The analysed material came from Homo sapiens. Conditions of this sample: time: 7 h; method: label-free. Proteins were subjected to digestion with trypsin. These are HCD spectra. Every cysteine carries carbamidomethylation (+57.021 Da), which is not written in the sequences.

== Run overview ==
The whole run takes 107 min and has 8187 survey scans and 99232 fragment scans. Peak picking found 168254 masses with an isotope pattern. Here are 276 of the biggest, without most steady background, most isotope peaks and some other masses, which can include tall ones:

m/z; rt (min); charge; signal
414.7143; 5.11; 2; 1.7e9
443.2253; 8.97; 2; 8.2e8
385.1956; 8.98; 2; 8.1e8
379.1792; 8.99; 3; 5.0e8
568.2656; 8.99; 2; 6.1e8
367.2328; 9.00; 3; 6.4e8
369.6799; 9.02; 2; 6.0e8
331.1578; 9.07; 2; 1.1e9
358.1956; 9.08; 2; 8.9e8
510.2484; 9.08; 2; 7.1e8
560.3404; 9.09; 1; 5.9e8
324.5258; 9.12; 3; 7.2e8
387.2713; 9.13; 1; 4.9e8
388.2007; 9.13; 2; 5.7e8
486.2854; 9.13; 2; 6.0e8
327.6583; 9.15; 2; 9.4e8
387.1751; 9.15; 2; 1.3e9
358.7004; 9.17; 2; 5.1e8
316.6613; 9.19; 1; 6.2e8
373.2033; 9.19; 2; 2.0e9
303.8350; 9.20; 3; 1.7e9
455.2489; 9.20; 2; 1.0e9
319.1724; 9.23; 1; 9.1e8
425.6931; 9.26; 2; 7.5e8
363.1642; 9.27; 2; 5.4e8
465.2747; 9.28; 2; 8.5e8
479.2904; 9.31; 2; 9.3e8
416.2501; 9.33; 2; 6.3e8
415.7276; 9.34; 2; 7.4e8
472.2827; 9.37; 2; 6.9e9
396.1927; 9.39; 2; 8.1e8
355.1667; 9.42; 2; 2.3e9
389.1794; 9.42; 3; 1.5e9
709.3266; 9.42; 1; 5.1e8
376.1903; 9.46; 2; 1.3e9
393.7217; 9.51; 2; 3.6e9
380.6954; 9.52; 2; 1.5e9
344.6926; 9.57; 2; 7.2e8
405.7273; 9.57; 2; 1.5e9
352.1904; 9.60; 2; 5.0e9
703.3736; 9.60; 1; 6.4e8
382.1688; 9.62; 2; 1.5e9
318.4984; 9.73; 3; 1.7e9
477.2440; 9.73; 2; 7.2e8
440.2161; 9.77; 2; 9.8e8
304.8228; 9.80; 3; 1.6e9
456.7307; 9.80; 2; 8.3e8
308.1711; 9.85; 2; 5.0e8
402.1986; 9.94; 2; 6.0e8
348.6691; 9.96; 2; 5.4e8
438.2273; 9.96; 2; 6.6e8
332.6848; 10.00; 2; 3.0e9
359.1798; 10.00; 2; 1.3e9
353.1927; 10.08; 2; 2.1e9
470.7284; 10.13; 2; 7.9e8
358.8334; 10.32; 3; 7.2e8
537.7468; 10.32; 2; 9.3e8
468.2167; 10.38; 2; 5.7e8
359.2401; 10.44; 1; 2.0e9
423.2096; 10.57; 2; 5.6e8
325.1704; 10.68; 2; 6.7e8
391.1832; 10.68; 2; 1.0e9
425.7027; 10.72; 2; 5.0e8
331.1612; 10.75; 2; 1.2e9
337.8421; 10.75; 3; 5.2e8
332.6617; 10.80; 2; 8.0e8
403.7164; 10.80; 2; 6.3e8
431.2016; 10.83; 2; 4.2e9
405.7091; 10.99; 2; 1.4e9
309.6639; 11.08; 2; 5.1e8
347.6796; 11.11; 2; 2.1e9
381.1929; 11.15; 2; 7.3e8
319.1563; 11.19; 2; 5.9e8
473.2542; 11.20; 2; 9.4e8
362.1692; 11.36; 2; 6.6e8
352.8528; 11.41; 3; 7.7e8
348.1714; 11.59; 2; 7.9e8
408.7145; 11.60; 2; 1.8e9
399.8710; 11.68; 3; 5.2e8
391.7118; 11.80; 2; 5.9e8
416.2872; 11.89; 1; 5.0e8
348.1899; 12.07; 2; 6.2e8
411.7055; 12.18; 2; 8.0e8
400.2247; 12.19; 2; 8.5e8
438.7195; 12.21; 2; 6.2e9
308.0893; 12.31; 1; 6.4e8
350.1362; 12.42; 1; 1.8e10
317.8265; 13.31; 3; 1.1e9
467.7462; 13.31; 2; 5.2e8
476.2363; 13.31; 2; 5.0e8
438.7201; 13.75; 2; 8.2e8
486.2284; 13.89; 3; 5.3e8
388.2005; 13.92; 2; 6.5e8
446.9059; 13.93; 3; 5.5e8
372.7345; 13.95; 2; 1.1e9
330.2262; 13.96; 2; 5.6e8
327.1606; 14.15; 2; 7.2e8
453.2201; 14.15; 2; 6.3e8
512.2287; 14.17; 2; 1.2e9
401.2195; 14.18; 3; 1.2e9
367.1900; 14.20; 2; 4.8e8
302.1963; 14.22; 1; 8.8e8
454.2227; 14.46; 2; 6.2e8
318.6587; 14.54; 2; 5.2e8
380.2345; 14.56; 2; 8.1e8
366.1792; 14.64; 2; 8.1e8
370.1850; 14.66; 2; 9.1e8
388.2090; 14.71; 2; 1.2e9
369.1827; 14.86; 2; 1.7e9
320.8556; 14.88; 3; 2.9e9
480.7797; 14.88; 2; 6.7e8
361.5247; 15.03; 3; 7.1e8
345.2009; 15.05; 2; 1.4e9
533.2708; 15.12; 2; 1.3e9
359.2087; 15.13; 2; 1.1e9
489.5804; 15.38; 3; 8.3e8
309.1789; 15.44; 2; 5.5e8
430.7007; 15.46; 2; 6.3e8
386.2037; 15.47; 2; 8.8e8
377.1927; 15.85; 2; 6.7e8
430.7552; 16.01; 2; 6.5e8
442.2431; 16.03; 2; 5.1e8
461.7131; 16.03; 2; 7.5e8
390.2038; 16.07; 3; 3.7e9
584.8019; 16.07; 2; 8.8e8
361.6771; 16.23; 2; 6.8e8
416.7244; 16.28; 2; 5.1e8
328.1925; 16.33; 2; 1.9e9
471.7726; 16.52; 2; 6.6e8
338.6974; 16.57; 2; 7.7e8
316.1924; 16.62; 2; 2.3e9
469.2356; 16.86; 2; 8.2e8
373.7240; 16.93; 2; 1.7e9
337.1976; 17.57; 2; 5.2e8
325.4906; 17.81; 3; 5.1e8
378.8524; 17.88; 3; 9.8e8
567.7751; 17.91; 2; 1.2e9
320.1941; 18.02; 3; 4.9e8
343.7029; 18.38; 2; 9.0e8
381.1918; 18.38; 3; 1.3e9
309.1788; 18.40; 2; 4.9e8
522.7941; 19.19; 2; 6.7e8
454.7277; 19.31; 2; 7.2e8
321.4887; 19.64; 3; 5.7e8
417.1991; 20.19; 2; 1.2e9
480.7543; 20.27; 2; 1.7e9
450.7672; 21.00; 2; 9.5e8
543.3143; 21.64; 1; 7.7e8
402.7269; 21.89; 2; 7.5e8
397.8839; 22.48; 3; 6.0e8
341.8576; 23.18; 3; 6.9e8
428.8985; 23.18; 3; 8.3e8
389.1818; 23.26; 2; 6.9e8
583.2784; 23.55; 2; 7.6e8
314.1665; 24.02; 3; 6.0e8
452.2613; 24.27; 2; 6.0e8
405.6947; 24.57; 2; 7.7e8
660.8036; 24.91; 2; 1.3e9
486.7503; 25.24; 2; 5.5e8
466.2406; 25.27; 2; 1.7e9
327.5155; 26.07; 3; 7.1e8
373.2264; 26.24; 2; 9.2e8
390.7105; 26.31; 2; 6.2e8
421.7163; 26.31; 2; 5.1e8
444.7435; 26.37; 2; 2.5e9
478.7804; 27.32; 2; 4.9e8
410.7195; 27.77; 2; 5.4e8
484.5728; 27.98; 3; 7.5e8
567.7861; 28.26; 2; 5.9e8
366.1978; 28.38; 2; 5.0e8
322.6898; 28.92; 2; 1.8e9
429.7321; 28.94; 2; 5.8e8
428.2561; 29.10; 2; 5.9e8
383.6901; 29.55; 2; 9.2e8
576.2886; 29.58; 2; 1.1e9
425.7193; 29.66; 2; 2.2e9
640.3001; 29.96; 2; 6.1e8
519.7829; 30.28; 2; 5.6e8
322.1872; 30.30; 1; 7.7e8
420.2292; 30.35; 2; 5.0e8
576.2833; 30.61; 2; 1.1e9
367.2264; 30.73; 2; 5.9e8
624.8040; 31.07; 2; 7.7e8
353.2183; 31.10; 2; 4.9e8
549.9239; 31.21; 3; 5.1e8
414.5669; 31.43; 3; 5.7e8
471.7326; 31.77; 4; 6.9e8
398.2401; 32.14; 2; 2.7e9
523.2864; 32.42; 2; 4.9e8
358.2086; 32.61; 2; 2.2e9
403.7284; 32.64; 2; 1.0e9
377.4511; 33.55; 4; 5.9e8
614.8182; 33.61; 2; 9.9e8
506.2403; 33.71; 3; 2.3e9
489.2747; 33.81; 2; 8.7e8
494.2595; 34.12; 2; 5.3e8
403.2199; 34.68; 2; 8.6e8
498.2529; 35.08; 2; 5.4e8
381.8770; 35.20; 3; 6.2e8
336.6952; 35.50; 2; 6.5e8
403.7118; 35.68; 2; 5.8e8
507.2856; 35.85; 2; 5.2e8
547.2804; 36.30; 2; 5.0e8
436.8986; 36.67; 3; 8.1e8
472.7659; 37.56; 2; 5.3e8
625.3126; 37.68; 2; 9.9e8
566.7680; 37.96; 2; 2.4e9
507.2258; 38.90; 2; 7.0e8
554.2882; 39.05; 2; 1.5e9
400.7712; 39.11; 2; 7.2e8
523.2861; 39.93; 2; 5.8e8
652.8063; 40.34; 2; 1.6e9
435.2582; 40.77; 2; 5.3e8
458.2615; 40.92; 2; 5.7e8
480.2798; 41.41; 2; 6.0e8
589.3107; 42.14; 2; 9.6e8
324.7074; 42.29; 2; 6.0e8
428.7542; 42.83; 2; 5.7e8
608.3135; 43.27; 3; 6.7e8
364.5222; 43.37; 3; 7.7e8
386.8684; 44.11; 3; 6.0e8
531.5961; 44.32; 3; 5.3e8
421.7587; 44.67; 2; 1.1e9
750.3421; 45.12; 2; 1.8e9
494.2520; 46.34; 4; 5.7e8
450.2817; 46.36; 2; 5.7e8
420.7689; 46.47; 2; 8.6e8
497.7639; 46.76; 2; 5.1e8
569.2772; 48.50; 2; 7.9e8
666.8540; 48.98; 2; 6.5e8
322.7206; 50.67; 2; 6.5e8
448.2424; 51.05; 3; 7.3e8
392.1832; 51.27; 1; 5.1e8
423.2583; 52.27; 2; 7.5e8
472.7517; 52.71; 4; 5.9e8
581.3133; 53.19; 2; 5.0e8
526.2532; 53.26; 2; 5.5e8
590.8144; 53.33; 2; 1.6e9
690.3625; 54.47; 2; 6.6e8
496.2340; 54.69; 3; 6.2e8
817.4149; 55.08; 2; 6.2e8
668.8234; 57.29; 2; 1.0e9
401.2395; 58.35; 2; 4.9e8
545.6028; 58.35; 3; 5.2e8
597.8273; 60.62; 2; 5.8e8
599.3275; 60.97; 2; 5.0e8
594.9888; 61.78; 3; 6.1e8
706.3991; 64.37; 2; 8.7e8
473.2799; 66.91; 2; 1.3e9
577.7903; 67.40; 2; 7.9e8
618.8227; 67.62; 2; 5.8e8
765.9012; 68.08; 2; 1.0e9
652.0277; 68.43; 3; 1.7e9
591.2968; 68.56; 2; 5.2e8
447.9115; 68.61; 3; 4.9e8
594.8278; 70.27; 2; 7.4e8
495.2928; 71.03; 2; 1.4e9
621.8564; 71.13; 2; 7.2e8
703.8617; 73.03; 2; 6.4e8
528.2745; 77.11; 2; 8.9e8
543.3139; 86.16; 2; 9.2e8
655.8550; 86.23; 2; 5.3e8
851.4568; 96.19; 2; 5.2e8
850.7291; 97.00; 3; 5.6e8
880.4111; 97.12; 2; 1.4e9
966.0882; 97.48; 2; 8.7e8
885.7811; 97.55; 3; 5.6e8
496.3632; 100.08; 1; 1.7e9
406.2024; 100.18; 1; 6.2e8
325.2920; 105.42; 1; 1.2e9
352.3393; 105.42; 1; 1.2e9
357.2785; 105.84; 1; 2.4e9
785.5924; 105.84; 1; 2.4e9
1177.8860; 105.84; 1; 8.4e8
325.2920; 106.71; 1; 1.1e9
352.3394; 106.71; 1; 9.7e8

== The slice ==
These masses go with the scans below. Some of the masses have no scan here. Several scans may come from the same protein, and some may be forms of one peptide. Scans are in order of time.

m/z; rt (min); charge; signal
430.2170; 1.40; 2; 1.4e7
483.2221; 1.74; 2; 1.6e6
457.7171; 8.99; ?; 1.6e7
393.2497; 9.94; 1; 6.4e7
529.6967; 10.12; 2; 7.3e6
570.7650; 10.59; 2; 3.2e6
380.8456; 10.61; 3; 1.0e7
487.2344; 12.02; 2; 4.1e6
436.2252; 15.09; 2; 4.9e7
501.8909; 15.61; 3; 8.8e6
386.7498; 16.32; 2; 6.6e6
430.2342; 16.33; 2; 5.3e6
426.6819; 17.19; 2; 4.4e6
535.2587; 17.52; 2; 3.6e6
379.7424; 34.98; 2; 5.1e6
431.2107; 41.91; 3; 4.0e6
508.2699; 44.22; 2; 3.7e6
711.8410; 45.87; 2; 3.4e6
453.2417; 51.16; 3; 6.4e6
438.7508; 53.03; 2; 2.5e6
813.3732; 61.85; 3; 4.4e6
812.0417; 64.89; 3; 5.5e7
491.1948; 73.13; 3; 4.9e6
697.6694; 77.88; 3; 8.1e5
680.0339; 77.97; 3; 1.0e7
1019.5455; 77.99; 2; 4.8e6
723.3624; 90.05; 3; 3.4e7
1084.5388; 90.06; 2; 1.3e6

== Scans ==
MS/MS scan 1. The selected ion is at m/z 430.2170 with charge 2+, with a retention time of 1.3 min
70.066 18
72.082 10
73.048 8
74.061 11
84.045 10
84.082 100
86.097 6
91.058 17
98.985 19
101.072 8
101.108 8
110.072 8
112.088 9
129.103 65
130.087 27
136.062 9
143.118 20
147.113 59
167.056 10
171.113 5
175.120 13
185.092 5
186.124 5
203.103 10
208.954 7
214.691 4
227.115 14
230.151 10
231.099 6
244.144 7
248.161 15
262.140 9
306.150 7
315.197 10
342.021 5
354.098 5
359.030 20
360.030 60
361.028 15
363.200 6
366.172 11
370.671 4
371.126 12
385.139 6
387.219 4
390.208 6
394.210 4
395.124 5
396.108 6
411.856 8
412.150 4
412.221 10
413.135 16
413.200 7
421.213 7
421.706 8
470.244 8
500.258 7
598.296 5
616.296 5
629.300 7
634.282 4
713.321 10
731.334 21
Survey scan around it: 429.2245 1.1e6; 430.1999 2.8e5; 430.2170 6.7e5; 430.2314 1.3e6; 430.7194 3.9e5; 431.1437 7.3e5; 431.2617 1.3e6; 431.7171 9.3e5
Best hit: KPEDTNR - 90%
Fragment annotation: 84.082 = K-NH3 immonium; 731.334 = y6; 70.066 = P immonium; 175.120 = y1; 74.061 = T immonium; 366.172 = y6++; 713.321 = y6-H2O; 84.045 = E-H2O immonium; 112.088 = R-NH3 immonium; 421.706 = p-NH3++; 101.108 = a1; 421.213 = p-H2O++; 390.208 = y3; 634.282 = y5

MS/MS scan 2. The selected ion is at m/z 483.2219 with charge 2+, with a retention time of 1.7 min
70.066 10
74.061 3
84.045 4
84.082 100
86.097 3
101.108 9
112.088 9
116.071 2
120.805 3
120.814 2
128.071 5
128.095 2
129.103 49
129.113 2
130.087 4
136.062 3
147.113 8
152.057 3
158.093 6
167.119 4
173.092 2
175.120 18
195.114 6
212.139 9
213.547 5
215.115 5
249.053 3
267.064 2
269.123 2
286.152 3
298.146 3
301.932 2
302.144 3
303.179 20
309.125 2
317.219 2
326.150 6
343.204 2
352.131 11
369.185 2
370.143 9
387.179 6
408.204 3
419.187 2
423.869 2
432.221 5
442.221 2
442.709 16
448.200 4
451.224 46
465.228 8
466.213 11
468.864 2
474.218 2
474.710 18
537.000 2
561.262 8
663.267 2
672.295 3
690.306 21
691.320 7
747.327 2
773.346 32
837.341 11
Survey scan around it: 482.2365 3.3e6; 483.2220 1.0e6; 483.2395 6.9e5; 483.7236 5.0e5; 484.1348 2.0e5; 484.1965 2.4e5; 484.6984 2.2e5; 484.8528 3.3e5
Best hit: KM(ox)EEEQR - 99%
Fragment annotation: 84.082 = K-NH3 immonium; 451.224 = p-CH4SO++; 773.346 = y6-CH4SO; 690.306 = y5; 303.179 = y2; 175.120 = y1; 474.710 = p-NH3++; 837.341 = y6; 212.139 = b2-CH4SO; 112.088 = R-NH3 immonium; 101.108 = a1; 561.262 = y4; 158.093 = y1-NH3; 432.221 = y3; 84.045 = E-H2O immonium; 286.152 = y2-NH3; 672.295 = y5-H2O; 663.267 = b5; 474.218 = p-H2O++; 129.113 = R immonium

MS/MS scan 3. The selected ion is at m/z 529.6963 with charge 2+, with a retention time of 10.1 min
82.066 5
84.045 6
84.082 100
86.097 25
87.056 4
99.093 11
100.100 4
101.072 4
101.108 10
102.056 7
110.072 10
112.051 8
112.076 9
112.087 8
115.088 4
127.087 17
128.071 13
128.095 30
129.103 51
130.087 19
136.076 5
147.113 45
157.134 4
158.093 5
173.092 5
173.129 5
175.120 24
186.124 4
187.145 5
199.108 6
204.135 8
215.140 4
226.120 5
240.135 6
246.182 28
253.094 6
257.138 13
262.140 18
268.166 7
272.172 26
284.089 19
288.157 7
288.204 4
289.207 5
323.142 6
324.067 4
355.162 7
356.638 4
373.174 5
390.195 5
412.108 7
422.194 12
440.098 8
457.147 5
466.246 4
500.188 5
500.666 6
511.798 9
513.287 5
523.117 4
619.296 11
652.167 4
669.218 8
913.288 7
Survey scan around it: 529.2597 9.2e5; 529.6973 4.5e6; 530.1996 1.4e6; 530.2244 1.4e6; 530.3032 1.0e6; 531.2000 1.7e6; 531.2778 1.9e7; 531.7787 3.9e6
Best hit: KEEDLEDK, carrying an iron(III) ion in place of three protons (+52.911 Da) at an undetermined site - 35% or another sequence or form - 65%
Fragment annotation: 84.082 = K-NH3 immonium; 129.103 = y1-H2O; 147.113 = y1; 86.097 = L/I immonium; 130.087 = y1-NH3; 262.140 = y2; 619.296 = y5; 101.108 = a1; 440.098 = b3; 412.108 = a3; 102.056 = E immonium; 84.045 = E-H2O immonium; 373.174 = y3-H2O

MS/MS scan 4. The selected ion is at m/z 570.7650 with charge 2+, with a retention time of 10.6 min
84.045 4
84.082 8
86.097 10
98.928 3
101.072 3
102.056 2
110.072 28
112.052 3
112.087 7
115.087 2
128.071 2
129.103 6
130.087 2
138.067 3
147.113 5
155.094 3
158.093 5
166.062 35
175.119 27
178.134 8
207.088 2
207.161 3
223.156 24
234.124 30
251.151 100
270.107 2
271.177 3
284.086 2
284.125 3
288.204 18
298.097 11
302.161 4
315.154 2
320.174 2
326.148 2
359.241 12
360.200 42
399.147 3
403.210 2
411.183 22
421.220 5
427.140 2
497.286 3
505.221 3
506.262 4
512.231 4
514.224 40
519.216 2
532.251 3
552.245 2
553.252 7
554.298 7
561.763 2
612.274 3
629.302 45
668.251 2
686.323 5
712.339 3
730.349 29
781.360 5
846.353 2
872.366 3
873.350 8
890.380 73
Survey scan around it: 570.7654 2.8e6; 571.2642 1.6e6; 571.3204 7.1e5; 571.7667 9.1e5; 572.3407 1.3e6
Best hit: LHCTPGDGQR - 99%
Fragment annotation: 251.151 = b2; 890.380 = y8; 629.302 = y6; 360.200 = y3; 514.224 = y9++; 730.349 = y7; 110.072 = H immonium; 175.119 = y1; 223.156 = a2; 411.183 = b3; 298.097 = internal HC; 86.097 = L/I immonium; 873.350 = y8-NH3; 112.087 = R-NH3 immonium; 158.093 = y1-NH3; 512.231 = b4; 84.045 = Q-NH3 immonium; 712.339 = y7-H2O; 612.274 = y6-NH3; 505.221 = y9-H2O++; 532.251 = y5; 872.366 = y8-H2O; 101.072 = Q immonium; 399.147 = internal HCT; 561.763 = p-H2O++; 270.107 = internal PGD; 315.154 = y6++

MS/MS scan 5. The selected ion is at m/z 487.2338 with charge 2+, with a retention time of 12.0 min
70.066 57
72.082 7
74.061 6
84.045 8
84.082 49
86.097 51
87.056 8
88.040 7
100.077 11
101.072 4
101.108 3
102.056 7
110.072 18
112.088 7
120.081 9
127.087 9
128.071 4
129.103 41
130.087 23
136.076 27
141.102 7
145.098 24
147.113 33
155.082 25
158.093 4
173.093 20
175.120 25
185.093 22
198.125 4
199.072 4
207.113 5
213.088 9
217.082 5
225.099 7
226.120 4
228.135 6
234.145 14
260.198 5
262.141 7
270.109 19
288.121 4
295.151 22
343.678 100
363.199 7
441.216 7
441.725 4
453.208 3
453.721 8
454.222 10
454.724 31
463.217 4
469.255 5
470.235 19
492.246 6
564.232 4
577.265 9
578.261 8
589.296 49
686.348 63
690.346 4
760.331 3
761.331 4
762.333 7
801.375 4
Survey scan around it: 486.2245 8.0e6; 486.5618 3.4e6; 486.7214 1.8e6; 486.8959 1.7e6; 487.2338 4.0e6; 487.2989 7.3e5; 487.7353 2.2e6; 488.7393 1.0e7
Best hit: ATDPPESTR - 99%
Fragment annotation: 343.678 = y6++; 686.348 = y6; 70.066 = P immonium; 589.296 = y5; 175.120 = y1; 155.082 = b2-H2O; 145.098 = a2; 295.151 = y5++; 185.093 = internal DP-CO; 173.093 = b2; 270.109 = b3-H2O; 213.088 = internal DP; 84.045 = E-H2O immonium; 102.056 = E immonium; 88.040 = D immonium; 112.088 = R-NH3 immonium; 363.199 = y3; 492.246 = y4; 74.061 = T immonium; 217.082 = internal TD; 288.121 = b3; 801.375 = y7; 158.093 = y1-NH3; 199.072 = internal TD-H2O

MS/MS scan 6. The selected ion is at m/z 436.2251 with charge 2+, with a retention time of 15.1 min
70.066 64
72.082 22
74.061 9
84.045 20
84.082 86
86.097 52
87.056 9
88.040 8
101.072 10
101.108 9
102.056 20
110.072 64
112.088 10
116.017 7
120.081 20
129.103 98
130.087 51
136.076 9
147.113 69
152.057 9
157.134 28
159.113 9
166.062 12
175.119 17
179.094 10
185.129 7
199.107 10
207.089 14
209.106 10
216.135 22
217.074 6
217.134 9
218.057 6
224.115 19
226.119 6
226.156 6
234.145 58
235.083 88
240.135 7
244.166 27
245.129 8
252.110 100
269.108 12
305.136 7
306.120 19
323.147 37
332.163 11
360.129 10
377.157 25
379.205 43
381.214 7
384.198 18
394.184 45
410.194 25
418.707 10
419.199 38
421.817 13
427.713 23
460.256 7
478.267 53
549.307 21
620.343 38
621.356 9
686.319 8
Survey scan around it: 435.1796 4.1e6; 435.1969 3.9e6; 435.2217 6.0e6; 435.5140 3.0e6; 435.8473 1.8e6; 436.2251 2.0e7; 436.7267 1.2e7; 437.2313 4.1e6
Best hit: NHAAPFSK - 99%
Fragment annotation: 252.110 = b2; 129.103 = y1-H2O; 235.083 = b2-NH3; 84.082 = K-NH3 immonium; 147.113 = y1; 70.066 = P immonium; 110.072 = H immonium; 234.145 = y2; 478.267 = y4; 130.087 = y1-NH3; 394.184 = b4; 379.205 = y7++; 620.343 = y6; 323.147 = b3; 377.157 = b4-NH3; 427.713 = p-NH3++; 216.135 = y2-H2O; 549.307 = y5; 120.081 = F immonium; 224.115 = a2; 306.120 = b3-NH3; 332.163 = internal PFS; 87.056 = a1; 217.134 = internal PF-CO; 101.108 = K immonium; 245.129 = internal PF; 240.135 = internal AAP; 381.214 = y3; 305.136 = b3-H2O; 460.256 = y4-H2O

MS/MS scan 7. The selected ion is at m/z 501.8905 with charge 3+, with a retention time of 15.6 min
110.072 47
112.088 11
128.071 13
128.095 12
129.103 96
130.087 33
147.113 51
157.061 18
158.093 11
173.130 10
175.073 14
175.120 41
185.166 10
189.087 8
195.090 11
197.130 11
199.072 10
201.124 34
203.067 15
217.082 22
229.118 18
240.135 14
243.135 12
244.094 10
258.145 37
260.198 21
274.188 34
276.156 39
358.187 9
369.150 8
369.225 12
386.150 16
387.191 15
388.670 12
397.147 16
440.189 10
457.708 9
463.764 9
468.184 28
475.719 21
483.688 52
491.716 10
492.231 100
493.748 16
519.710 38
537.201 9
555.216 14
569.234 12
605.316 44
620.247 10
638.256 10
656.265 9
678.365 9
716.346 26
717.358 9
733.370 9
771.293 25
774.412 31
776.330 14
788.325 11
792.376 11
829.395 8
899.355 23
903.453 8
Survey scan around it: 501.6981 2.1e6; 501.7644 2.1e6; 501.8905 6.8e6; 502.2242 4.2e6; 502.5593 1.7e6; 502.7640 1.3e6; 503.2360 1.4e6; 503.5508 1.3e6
Best hit: SN(deam)GHASTDQLSEEK - 95%
Fragment annotation: 492.231 = y4; 129.103 = y1-H2O; 147.113 = y1; 110.072 = H immonium; 605.316 = y5; 276.156 = y2; 258.145 = y2-H2O; 201.124 = internal LS; 130.087 = y1-NH3; 468.184 = b5; 716.346 = y6-NH3; 771.293 = b8; 899.355 = b9; 217.082 = internal TD; 386.150 = b8++; 397.147 = b4; 387.191 = y3-H2O; 203.067 = b2; 555.216 = b6; 175.073 = a2; 195.090 = internal GH; 173.130 = internal LS-CO; 199.072 = internal TD-H2O; 440.189 = a5; 638.256 = b7-H2O; 244.094 = internal DQ; 656.265 = b7; 358.187 = y6-H2O++; 733.370 = y6; 369.150 = a4; 189.087 = internal ST

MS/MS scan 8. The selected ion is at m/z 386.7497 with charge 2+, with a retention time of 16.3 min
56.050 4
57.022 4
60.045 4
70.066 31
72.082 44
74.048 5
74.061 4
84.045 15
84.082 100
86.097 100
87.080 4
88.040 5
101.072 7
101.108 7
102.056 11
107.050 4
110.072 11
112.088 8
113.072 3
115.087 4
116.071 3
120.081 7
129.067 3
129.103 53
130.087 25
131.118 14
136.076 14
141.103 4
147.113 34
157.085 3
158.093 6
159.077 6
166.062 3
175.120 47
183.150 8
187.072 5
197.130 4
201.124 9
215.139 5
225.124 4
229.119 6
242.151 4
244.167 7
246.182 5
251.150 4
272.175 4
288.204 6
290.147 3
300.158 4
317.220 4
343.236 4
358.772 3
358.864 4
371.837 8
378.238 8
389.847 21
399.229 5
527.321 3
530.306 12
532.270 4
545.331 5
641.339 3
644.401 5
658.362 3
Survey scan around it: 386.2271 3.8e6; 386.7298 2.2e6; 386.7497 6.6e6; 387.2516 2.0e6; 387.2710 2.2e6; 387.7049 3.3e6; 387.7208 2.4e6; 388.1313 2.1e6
Best hit: KVEVAVK - 85% or another sequence or form - 15%
Fragment annotation: 84.082 = K-NH3 immonium; 129.103 = y1-H2O; 72.082 = V immonium; 147.113 = y1; 130.087 = y1-NH3; 84.045 = E-H2O immonium; 102.056 = E immonium; 378.238 = p-NH3++; 101.108 = a1; 644.401 = y6; 545.331 = y5; 246.182 = y2; 317.220 = y3; 527.321 = b5

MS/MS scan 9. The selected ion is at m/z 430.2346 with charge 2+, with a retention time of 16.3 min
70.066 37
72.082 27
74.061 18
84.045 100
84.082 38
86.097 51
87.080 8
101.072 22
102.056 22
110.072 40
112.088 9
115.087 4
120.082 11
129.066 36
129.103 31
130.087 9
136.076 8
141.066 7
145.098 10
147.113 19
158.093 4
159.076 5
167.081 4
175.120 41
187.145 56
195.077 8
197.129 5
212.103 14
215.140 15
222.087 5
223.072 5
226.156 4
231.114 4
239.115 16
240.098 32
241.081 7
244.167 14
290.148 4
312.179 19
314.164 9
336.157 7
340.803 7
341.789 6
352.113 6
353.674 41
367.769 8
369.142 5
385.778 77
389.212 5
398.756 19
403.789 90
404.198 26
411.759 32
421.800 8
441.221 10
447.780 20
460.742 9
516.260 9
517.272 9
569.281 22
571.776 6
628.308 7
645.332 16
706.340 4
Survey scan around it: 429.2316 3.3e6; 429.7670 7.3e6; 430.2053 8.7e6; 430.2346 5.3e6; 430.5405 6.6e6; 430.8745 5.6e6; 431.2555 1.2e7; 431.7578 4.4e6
Best hit: TLQQVDR - 99%
Fragment annotation: 84.045 = Q-NH3 immonium; 187.145 = a2; 86.097 = L/I immonium; 175.120 = y1; 72.082 = V immonium; 101.072 = Q immonium; 74.061 = a1; 645.332 = y5; 215.140 = b2; 517.272 = y4; 112.088 = R-NH3 immonium; 314.164 = y5-H2O++; 628.308 = y5-NH3; 197.129 = b2-H2O; 389.212 = y3; 158.093 = y1-NH3; 290.148 = y2

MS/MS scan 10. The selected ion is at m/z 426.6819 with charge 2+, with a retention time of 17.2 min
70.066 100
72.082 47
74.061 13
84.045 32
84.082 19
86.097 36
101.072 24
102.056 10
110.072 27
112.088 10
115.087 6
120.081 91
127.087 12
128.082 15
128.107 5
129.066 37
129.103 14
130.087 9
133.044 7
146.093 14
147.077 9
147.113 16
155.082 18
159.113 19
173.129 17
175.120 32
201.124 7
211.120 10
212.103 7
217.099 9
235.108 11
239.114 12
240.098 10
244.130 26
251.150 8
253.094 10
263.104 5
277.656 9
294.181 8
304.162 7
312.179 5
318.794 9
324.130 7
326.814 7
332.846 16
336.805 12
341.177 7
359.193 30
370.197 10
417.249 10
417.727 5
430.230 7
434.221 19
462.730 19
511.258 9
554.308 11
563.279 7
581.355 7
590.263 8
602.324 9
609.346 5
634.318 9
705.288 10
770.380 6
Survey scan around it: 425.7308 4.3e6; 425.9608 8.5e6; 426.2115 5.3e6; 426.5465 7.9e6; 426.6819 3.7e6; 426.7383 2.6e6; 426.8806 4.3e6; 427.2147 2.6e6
Best hit: FDCAPDK - 98%
Fragment annotation: 70.066 = P immonium; 120.081 = F immonium; 359.193 = y3; 244.130 = y2-H2O; 84.082 = K-NH3 immonium; 147.113 = y1; 129.103 = y1-H2O; 235.108 = a2; 705.288 = y6; 130.087 = y1-NH3; 590.263 = y5; 430.230 = y4; 133.044 = C(cam) immonium; 263.104 = b2

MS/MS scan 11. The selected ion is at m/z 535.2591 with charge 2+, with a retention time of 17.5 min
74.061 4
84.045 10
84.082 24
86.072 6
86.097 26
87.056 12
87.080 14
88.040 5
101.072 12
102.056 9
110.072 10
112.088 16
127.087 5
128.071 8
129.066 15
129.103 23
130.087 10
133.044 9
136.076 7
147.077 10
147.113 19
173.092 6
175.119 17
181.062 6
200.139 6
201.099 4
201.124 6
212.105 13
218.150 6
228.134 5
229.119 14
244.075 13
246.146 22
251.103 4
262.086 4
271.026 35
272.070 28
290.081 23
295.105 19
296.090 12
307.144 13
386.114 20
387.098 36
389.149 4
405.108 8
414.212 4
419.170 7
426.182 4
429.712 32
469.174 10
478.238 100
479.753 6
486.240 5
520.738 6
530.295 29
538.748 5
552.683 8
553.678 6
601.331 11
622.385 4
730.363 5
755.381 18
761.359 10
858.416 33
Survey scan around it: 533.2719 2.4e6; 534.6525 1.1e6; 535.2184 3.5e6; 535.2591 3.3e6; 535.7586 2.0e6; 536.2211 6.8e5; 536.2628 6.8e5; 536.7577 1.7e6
Best hit: GGPPCAPGGTAK - 99%
Fragment annotation: 478.238 = y10++; 858.416 = y9; 429.712 = y9++; 530.295 = y6; 84.082 = K-NH3 immonium; 129.103 = y1-H2O; 147.113 = y1; 212.105 = b3; 87.056 = a2; 601.331 = y7; 130.087 = y1-NH3; 761.359 = y8; 133.044 = C(cam) immonium; 218.150 = y2; 200.139 = y2-H2O; 201.124 = y2-NH3; 426.182 = internal PPCA; 74.061 = T immonium

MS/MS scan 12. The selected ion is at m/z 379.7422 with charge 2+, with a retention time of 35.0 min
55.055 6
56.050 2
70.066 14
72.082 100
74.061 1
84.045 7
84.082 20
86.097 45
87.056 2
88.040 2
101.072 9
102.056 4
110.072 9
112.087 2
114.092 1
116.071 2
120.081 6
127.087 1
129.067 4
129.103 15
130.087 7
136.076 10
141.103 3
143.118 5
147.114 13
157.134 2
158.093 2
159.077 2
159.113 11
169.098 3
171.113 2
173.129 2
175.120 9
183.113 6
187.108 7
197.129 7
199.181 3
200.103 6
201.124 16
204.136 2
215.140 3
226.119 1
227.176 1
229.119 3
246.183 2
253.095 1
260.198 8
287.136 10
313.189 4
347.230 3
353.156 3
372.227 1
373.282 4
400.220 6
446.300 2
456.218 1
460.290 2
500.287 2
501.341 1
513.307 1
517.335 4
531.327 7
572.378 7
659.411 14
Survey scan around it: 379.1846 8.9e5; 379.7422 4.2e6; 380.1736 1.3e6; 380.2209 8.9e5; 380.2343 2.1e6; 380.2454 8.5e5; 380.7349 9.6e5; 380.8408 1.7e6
Best hit: VSAQILK - 99%
Fragment annotation: 72.082 = V immonium; 86.097 = L/I immonium; 84.082 = K-NH3 immonium; 129.103 = y1-H2O; 659.411 = y6; 147.114 = y1; 159.113 = a2; 287.136 = internal SAQ; 101.072 = Q immonium; 260.198 = y2; 84.045 = Q-NH3 immonium; 130.087 = y1-NH3; 572.378 = y5; 187.108 = b2; 400.220 = internal SAQI; 200.103 = internal AQ; 313.189 = internal AQI; 373.282 = y3; 199.181 = internal IL-CO; 169.098 = b2-H2O; 159.077 = internal SA; 501.341 = y4; 227.176 = internal IL

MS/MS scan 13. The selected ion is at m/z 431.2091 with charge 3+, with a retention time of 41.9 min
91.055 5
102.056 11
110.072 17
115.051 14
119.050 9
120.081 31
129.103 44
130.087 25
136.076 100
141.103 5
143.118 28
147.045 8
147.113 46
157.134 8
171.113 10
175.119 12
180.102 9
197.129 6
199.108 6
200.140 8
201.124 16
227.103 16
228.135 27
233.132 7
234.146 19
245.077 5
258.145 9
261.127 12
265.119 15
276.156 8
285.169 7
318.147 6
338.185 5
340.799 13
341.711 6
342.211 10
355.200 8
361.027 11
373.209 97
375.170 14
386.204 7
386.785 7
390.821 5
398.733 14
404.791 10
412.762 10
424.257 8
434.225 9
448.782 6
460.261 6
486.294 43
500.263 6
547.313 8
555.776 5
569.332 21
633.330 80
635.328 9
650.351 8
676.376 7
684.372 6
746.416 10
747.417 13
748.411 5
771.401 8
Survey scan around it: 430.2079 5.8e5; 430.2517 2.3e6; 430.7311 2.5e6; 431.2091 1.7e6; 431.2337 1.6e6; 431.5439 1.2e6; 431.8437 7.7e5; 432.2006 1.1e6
Best hit: YEDLSHLAESK - 99%
Fragment annotation: 136.076 = Y immonium; 147.113 = y1; 129.103 = y1-H2O; 130.087 = y1-NH3; 234.146 = y2; 110.072 = H immonium; 265.119 = a2; 102.056 = E immonium; 434.225 = y4; 771.401 = y7; 547.313 = y5; 386.204 = y7++; 684.372 = y6; 500.263 = y9++; 338.185 = internal LSH; 555.776 = y10-H2O++
Probable second peptide in the scan: GGIM(ox)LPEK (2+, m/z 430.73): 115.051 = b2; 228.135 = b3; 276.156 = y2; 373.209 = y3; 375.170 = b4; 486.294 = y4; 633.330 = y5; 746.416 = y6

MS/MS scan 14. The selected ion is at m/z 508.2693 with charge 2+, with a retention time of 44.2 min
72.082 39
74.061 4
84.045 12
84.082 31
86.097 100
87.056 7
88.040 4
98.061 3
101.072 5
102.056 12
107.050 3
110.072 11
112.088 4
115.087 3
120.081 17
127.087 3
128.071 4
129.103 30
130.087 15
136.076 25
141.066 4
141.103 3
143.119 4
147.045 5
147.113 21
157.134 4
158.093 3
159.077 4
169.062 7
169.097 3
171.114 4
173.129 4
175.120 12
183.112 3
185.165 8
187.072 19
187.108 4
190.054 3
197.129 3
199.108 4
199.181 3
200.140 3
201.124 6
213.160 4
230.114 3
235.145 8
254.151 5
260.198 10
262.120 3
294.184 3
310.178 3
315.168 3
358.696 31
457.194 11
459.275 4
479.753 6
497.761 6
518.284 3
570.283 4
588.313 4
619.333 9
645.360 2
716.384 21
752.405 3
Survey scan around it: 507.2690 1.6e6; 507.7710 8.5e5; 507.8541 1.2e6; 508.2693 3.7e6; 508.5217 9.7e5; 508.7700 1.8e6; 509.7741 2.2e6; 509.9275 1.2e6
Best hit: EGLPTEEIK - 99%
Fragment annotation: 86.097 = L/I immonium; 358.696 = y6++; 84.082 = K-NH3 immonium; 129.103 = y1-H2O; 147.113 = y1; 716.384 = y6; 187.072 = b2; 130.087 = y1-NH3; 84.045 = E-H2O immonium; 102.056 = a1; 457.194 = internal PTEE; 260.198 = y2; 619.333 = y5; 169.062 = b2-H2O; 159.077 = a2; 171.114 = internal GL; 143.119 = internal GL-CO; 570.283 = internal PTEEI; 74.061 = T immonium; 199.108 = internal PT; 518.284 = y4

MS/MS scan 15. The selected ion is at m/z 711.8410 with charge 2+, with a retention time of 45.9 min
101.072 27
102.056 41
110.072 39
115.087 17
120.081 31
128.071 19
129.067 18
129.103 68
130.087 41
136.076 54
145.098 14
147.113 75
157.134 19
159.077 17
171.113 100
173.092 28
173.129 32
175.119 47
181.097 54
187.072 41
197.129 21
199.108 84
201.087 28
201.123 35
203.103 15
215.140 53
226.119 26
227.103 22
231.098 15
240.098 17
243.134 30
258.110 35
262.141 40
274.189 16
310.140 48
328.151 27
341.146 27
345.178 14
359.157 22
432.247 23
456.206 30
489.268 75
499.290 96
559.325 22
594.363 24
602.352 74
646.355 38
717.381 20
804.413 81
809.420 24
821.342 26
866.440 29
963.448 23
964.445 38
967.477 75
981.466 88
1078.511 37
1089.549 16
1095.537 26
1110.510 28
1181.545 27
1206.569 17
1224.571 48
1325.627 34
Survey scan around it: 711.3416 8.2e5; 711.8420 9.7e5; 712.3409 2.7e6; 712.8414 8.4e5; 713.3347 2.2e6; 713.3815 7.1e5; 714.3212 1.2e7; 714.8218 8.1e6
Best hit: PTEQYSDIGGLDK - 99%
Fragment annotation: 171.113 = a2; 199.108 = b2; 804.413 = y8; 489.268 = y5; 967.477 = y9; 147.113 = y1; 602.352 = y6; 129.103 = y1-H2O; 181.097 = b2-H2O; 136.076 = Y immonium; 310.140 = b3-H2O; 1224.571 = y11; 102.056 = E immonium; 130.087 = y1-NH3; 262.141 = y2; 1078.511 = y10-NH3; 258.110 = internal EQ; 1325.627 = y12; 456.206 = b4; 101.072 = Q immonium; 328.151 = b3; 341.146 = internal TEQ-H2O; 1095.537 = y10; 432.247 = y4; 359.157 = internal TEQ; 717.381 = y7; 240.098 = internal EQ-H2O; 1206.569 = y11-H2O; 203.103 = internal TE-CO; 231.098 = internal TE

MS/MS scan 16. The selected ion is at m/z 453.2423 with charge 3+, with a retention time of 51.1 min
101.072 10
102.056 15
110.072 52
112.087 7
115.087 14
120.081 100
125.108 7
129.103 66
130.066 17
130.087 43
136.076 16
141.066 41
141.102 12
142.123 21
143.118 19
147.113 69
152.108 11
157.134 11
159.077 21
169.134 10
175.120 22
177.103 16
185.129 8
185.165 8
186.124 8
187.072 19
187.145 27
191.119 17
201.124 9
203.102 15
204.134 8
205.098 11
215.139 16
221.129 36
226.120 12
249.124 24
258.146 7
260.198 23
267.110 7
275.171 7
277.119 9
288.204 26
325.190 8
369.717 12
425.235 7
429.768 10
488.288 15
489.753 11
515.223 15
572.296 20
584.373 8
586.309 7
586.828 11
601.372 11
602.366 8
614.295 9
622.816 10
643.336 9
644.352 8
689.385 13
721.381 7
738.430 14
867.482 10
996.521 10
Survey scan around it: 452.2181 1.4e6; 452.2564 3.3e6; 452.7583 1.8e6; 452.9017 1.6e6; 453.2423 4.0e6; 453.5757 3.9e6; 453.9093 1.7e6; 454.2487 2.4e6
Best hit: LTFEEHINNIK - 99%
Fragment annotation: 120.081 = F immonium; 147.113 = y1; 129.103 = y1-H2O; 110.072 = H immonium; 130.087 = y1-NH3; 221.129 = internal TF-CO; 187.145 = a2; 249.124 = internal TF; 260.198 = y2; 572.296 = y9++; 215.139 = b2; 102.056 = E immonium; 488.288 = y4; 738.430 = y6; 369.717 = y6++; 601.372 = y5; 489.753 = y8-H2O++; 996.521 = y8; 867.482 = y7; 622.816 = y10++; 277.119 = internal FE; 425.235 = y7-H2O++; 267.110 = internal EH

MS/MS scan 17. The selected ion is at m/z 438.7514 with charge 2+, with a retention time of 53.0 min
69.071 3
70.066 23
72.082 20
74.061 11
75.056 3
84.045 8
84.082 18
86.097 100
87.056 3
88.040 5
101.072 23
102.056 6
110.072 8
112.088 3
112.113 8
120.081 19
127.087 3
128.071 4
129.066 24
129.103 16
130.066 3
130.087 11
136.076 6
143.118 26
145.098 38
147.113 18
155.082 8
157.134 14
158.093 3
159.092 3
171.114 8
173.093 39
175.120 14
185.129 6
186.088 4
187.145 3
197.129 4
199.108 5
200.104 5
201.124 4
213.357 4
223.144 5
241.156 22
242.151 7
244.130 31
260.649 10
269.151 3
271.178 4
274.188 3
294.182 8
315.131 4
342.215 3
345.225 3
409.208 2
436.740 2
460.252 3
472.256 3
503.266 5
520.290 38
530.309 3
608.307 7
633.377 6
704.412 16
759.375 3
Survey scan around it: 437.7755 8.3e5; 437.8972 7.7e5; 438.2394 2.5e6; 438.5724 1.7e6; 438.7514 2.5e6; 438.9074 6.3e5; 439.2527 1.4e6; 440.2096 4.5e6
Best hit: TAALPTFR - 99%
Fragment annotation: 86.097 = L/I immonium; 173.093 = b2; 145.098 = a2; 520.290 = y4; 244.130 = b3; 70.066 = P immonium; 120.081 = F immonium; 704.412 = y6; 175.120 = y1; 157.134 = internal AL-CO; 74.061 = a1; 260.649 = y4++; 171.114 = internal PT-CO; 155.082 = b2-H2O; 633.377 = y5; 185.129 = internal AL; 199.108 = internal PT; 503.266 = y4-NH3; 158.093 = y1-NH3; 112.088 = R-NH3 immonium

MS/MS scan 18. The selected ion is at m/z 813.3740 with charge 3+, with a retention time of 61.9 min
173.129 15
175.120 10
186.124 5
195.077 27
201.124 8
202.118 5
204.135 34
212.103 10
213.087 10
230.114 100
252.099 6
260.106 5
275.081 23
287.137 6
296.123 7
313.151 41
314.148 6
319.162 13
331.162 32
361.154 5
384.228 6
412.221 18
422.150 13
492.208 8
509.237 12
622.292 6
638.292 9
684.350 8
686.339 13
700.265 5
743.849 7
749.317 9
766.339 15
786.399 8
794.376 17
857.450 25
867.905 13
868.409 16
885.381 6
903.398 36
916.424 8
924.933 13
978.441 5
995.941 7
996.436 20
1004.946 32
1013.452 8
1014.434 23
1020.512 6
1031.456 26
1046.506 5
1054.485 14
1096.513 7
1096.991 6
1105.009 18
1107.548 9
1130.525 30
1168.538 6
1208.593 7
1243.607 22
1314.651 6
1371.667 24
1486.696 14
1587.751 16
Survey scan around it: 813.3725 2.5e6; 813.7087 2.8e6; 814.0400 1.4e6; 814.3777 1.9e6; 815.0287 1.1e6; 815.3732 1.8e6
Best hit: TQTVCNFTDGALVQHQEW(kyn)DGK - 90%
Fragment annotation: 230.114 = b2; 313.151 = b3-H2O; 903.398 = y7; 204.135 = y2; 1004.946 = y17++; 331.162 = b3; 1130.525 = y9; 1031.456 = y8; 1371.667 = y12; 275.081 = internal CN; 1014.434 = y8-NH3; 1243.607 = y10; 996.436 = y17-NH3++; 412.221 = b4-H2O; 1105.009 = y19++; 794.376 = y14++; 868.409 = y15++ isotope; 1587.751 = y14; 766.339 = y6; 173.129 = internal TV-CO; 1486.696 = y13; 1054.485 = y18++; 924.933 = y16++; 867.905 = y15++; 686.339 = y12++; 422.150 = internal CNF; 319.162 = y3; 509.237 = y4; 212.103 = b2-H2O; 213.087 = b2-NH3; 749.317 = y6-NH3; 492.208 = y4-NH3; 1013.452 = y8-H2O; 201.124 = internal TV; 916.424 = y16-NH3++; 995.941 = y17-H2O++; 743.849 = y13++; 885.381 = y7-H2O; 1314.651 = y11; 202.118 = a2; 361.154 = internal TVC; 186.124 = y2-H2O; 260.106 = internal VC

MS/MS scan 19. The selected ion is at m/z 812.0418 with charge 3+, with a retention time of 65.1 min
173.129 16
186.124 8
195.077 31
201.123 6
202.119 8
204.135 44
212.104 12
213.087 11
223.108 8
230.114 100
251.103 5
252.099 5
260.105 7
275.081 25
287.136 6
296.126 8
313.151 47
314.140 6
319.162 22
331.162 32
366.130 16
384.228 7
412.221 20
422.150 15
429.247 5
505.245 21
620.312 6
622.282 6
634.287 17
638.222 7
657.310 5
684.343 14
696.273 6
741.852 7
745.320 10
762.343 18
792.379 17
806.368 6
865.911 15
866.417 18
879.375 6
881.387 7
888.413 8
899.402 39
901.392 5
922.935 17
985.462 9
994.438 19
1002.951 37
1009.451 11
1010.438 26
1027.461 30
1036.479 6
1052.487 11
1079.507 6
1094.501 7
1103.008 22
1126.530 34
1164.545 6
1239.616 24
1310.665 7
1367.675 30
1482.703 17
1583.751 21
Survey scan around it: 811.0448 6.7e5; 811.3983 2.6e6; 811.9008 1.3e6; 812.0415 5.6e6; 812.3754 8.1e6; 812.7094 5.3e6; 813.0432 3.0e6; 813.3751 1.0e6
Relative to scan 18, this peptide measures about 4.00 Da lighter. Recurring here: scan 18's b2, b3, y2 and y3. Shifted by that mass: that scan's y4 to 505.245, y6 to 762.343, y7 to 899.402, y8 to 1027.461, y9 to 1126.530.
Best hit: TQTVCNFTDGALVQHQEWDGK - 99%
Fragment annotation: 230.114 = b2; 313.151 = b3-H2O; 204.135 = y2; 899.402 = y7; 1002.951 = y17++; 1126.530 = y9; 331.162 = b3; 1027.461 = y8; 1367.675 = y12; 1010.438 = y8-NH3; 275.081 = internal CN; 1239.616 = y10; 1103.008 = y19++; 319.162 = y3; 505.245 = y4; 1583.751 = y14; 412.221 = b4-H2O; 994.438 = y17-NH3++; 762.343 = y6; 866.417 = y15++ isotope; 792.379 = y14++; 1482.703 = y13; 922.935 = y16++; 634.287 = y5; 173.129 = internal TV-CO; 422.150 = internal CNF; 865.911 = y15++; 684.343 = y12++; 212.104 = b2-H2O; 1009.451 = y8-H2O; 213.087 = b2-NH3; 1052.487 = y18++; 745.320 = y6-NH3; 186.124 = y2-H2O; 202.119 = a2; 1094.501 = y19-NH3++; 741.852 = y13++; 1310.665 = y11; 881.387 = y7-H2O; 201.123 = internal TV; 806.368 = p-NH3+++; 314.140 = b3-NH3; 620.312 = y10++

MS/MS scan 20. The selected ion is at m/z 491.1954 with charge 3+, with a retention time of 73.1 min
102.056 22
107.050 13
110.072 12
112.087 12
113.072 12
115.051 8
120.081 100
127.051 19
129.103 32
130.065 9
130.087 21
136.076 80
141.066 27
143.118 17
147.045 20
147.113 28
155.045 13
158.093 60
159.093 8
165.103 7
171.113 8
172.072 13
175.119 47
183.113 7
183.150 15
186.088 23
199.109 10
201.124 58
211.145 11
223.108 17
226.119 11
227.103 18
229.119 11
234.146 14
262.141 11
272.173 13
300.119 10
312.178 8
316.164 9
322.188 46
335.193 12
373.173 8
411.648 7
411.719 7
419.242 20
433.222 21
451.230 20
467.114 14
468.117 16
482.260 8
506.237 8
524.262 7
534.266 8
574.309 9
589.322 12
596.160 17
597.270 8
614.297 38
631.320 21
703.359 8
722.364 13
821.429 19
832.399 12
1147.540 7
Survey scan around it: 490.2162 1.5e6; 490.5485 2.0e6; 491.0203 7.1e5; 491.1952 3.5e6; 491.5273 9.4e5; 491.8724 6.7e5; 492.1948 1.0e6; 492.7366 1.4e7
Best hit: NAVEEYVYEFR plus an iron(III) ion in place of three protons (+52.911 Da), site not determined - 90%
Fragment annotation: 120.081 = F immonium; 136.076 = Y immonium; 158.093 = a2; 175.119 = y1; 322.188 = y2; 614.297 = y4; 186.088 = b2; 102.056 = E immonium; 433.222 = y3-H2O; 451.230 = y3; 596.160 = b5; 143.118 = internal AV-CO; 467.114 = b4; 112.087 = R-NH3 immonium; 226.119 = y3++; 597.270 = y4-NH3; 171.113 = internal AV

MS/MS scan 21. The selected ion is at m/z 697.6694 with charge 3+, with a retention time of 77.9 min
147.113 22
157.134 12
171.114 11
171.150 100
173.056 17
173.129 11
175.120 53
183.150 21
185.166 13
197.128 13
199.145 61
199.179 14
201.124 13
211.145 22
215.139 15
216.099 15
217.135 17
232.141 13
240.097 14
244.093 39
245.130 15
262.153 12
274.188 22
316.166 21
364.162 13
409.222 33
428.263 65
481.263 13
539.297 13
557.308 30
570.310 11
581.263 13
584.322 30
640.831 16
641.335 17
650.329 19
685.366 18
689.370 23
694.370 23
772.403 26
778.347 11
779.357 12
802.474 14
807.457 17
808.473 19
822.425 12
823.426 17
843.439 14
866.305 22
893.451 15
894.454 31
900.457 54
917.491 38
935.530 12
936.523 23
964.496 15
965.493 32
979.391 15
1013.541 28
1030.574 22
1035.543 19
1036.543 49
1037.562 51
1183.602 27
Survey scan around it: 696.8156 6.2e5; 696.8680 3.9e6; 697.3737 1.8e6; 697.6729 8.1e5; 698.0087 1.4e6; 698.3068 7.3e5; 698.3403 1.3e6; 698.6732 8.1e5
Best hit: VVIEDEQLVLGASQEPVGR plus an iron(III) ion in place of three protons (+52.911 Da), site not determined - 90%
Fragment annotation: 171.150 = a2; 428.263 = y4; 199.145 = b2; 900.457 = y9; 175.120 = y1; 557.308 = y5; 1013.541 = y10; 772.403 = y7; 685.366 = y6; 216.099 = internal GAS; 979.391 = b8; 843.439 = y8; 539.297 = y5-H2O; 232.141 = y2

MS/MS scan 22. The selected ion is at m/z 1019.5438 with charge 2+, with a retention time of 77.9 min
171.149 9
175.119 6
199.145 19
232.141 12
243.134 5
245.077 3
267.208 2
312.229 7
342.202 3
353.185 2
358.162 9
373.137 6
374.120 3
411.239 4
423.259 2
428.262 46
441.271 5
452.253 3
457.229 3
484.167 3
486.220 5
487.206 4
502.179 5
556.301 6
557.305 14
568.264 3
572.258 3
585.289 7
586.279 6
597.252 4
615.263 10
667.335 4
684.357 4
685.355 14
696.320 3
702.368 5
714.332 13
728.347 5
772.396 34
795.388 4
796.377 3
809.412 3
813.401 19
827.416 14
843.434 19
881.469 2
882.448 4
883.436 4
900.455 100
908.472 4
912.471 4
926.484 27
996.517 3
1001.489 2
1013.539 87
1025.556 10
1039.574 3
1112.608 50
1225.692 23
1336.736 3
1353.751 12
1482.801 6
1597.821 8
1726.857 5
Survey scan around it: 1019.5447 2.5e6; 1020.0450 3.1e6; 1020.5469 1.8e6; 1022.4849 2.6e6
Against scan 21, the neutral mass is about 52.91 Da lighter. Recurring here: scan 21's y1, y2, y4, y5, y7, y8, y9 and y10. Moved by the same mass: that scan's b8 to 926.484.
Best hit: VVIEDEQLVLGASQEPVGR - 99%
Fragment annotation: 900.455 = y9; 1013.539 = y10; 1112.608 = y11; 428.262 = y4; 772.396 = y7; 926.484 = b8; 1225.692 = y12; 813.401 = b7; 843.434 = y8; 199.145 = b2; 557.305 = y5; 232.141 = y2; 1025.556 = b9; 358.162 = internal IED; 171.149 = a2; 1597.821 = y15; 312.229 = b3; 1482.801 = y14; 556.301 = b5; 175.119 = y1; 373.137 = internal DEQ; 441.271 = b4; 243.134 = internal IE; 1726.857 = y16; 486.220 = internal DEQL; 502.179 = internal EDEQ; 908.472 = b8-H2O; 667.335 = b6-H2O; 487.206 = internal IEDE; 795.388 = b7-H2O; 411.239 = y4-NH3; 882.448 = y9-H2O; 883.436 = y9-NH3; 245.077 = internal ED; 457.229 = internal VIED; 1336.736 = y13-NH3; 796.377 = b7-NH3; 996.517 = y10-NH3; 342.202 = internal VIE; 374.120 = internal EDE; 423.259 = b4-H2O

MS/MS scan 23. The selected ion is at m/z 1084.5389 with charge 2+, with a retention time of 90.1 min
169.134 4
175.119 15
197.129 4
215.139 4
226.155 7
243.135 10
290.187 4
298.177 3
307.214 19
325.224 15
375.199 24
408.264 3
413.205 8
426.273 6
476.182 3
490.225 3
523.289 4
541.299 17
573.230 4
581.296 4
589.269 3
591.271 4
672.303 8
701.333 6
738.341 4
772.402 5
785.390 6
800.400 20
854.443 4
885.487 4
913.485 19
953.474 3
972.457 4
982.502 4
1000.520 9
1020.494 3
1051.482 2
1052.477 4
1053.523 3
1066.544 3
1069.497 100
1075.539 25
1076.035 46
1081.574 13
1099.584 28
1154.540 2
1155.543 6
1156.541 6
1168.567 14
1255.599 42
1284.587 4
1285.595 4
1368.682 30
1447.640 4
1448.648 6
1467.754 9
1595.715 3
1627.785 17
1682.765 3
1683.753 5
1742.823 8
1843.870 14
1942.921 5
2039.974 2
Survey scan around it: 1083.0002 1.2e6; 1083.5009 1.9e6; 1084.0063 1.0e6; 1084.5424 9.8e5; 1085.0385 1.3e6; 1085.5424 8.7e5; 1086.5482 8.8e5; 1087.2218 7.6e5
Best hit: KPVTDCVISVPSFFTDAER - 99%
Fragment annotation: 1069.497 = y9; 1076.035 = p-NH3++; 1255.599 = y11; 1368.682 = y12; 1099.584 = b10; 1075.539 = p-H2O++; 375.199 = y3; 800.400 = b7; 307.214 = b3-H2O; 913.485 = b8; 541.299 = b5; 1627.785 = y14; 325.224 = b3; 175.119 = y1; 1843.870 = y16; 1168.567 = y10; 1081.574 = b10-H2O; 1000.520 = b9; 1467.754 = y13; 413.205 = internal PVTD; 1742.823 = y15; 672.303 = internal PVTDCV; 226.155 = b2; 701.333 = b6; 426.273 = b4; 772.402 = a7; 1942.921 = y17; 738.341 = y6; 1052.477 = y9-NH3; 197.129 = internal PV; 523.289 = b5-H2O; 169.134 = internal PV-CO; 591.271 = y5; 982.502 = b9-H2O; 885.487 = a8; 298.177 = internal PVT; 476.182 = internal VTDC; 1020.494 = y18++; 408.264 = b4-H2O; 490.225 = y4; 2039.974 = y18; 1051.482 = y9-H2O

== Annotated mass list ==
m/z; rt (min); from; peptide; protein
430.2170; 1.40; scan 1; KPEDTNR; ILK
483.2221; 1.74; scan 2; KM(ox)EEEQR; TRIR
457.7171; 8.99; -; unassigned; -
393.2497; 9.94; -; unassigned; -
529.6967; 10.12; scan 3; KEEDLEDK plus an iron(III) ion in place of three protons (+52.911 Da), site not determined (only a guess); HSPH1, if the peptide is right
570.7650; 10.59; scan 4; LHCTPGDGQR; PDE12
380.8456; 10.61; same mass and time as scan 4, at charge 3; LHCTPGDGQR; PDE12
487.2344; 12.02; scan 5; ATDPPESTR; PSD4
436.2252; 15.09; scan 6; NHAAPFSK; HSPH1 (or a close relative)
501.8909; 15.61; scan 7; SN(deam)GHASTDQLSEEK; RAB27A
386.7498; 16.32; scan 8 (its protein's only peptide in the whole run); KVEVAVK; AACS (rests on one peptide)
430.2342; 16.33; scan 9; TLQQVDR; METTL13
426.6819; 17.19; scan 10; FDCAPDK; GAA
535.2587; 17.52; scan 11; GGPPCAPGGTAK; TMEM30A
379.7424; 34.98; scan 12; VSAQILK; DIAPH2
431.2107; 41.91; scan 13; YEDLSHLAESK; UTRN
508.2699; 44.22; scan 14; EGLPTEEIK; UTRN
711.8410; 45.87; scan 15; PTEQYSDIGGLDK; PSMC3
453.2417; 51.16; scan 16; LTFEEHINNIK; DIAPH2
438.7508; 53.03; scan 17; TAALPTFR; TMEM30A (or a close relative)
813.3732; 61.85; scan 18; TQTVCNFTDGALVQHQEW(kyn)DGK; FABP5 (or a close relative)
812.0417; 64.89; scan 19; TQTVCNFTDGALVQHQEWDGK; FABP5 (or a close relative)
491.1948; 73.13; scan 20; NAVEEYVYEFR with an iron(III) ion in place of three protons (+52.911 Da) (unlocalised); HSPH1
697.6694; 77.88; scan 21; VVIEDEQLVLGASQEPVGR plus an iron(III) ion in place of three protons (+52.911 Da), site not determined; TWF2
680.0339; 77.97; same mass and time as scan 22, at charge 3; VVIEDEQLVLGASQEPVGR; TWF2
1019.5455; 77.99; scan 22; VVIEDEQLVLGASQEPVGR; TWF2
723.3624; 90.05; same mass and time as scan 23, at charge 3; KPVTDCVISVPSFFTDAER; HSPH1
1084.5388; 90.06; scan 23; KPVTDCVISVPSFFTDAER; HSPH1

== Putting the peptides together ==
- Scans 6, 20 and 23: 3 peptides of Heat shock protein 105 kDa (HSPH1, Q92598). These scans cover residues 135-153, 423-430 and 636-646 of its 858 residues. 1 of the peptides could also come from a close relative. Scan 3 may belong here too.
- Scans 11 and 17: 2 peptides of Cell cycle control protein 50A (TMEM30A, Q9NV96). These scans cover residues 13-24 and 263-270 of its 361 residues. 1 of the peptides could also come from a close relative.
- Scans 12 and 16: 2 peptides of Protein diaphanous homolog 2 (DIAPH2, O60879). These scans cover residues 801-811 and 907-913 of its 1101 residues.
- Scans 13 and 14: 2 peptides of Utrophin (UTRN, P46939). These scans cover residues 762-770 and 1318-1328 of its 3433 residues.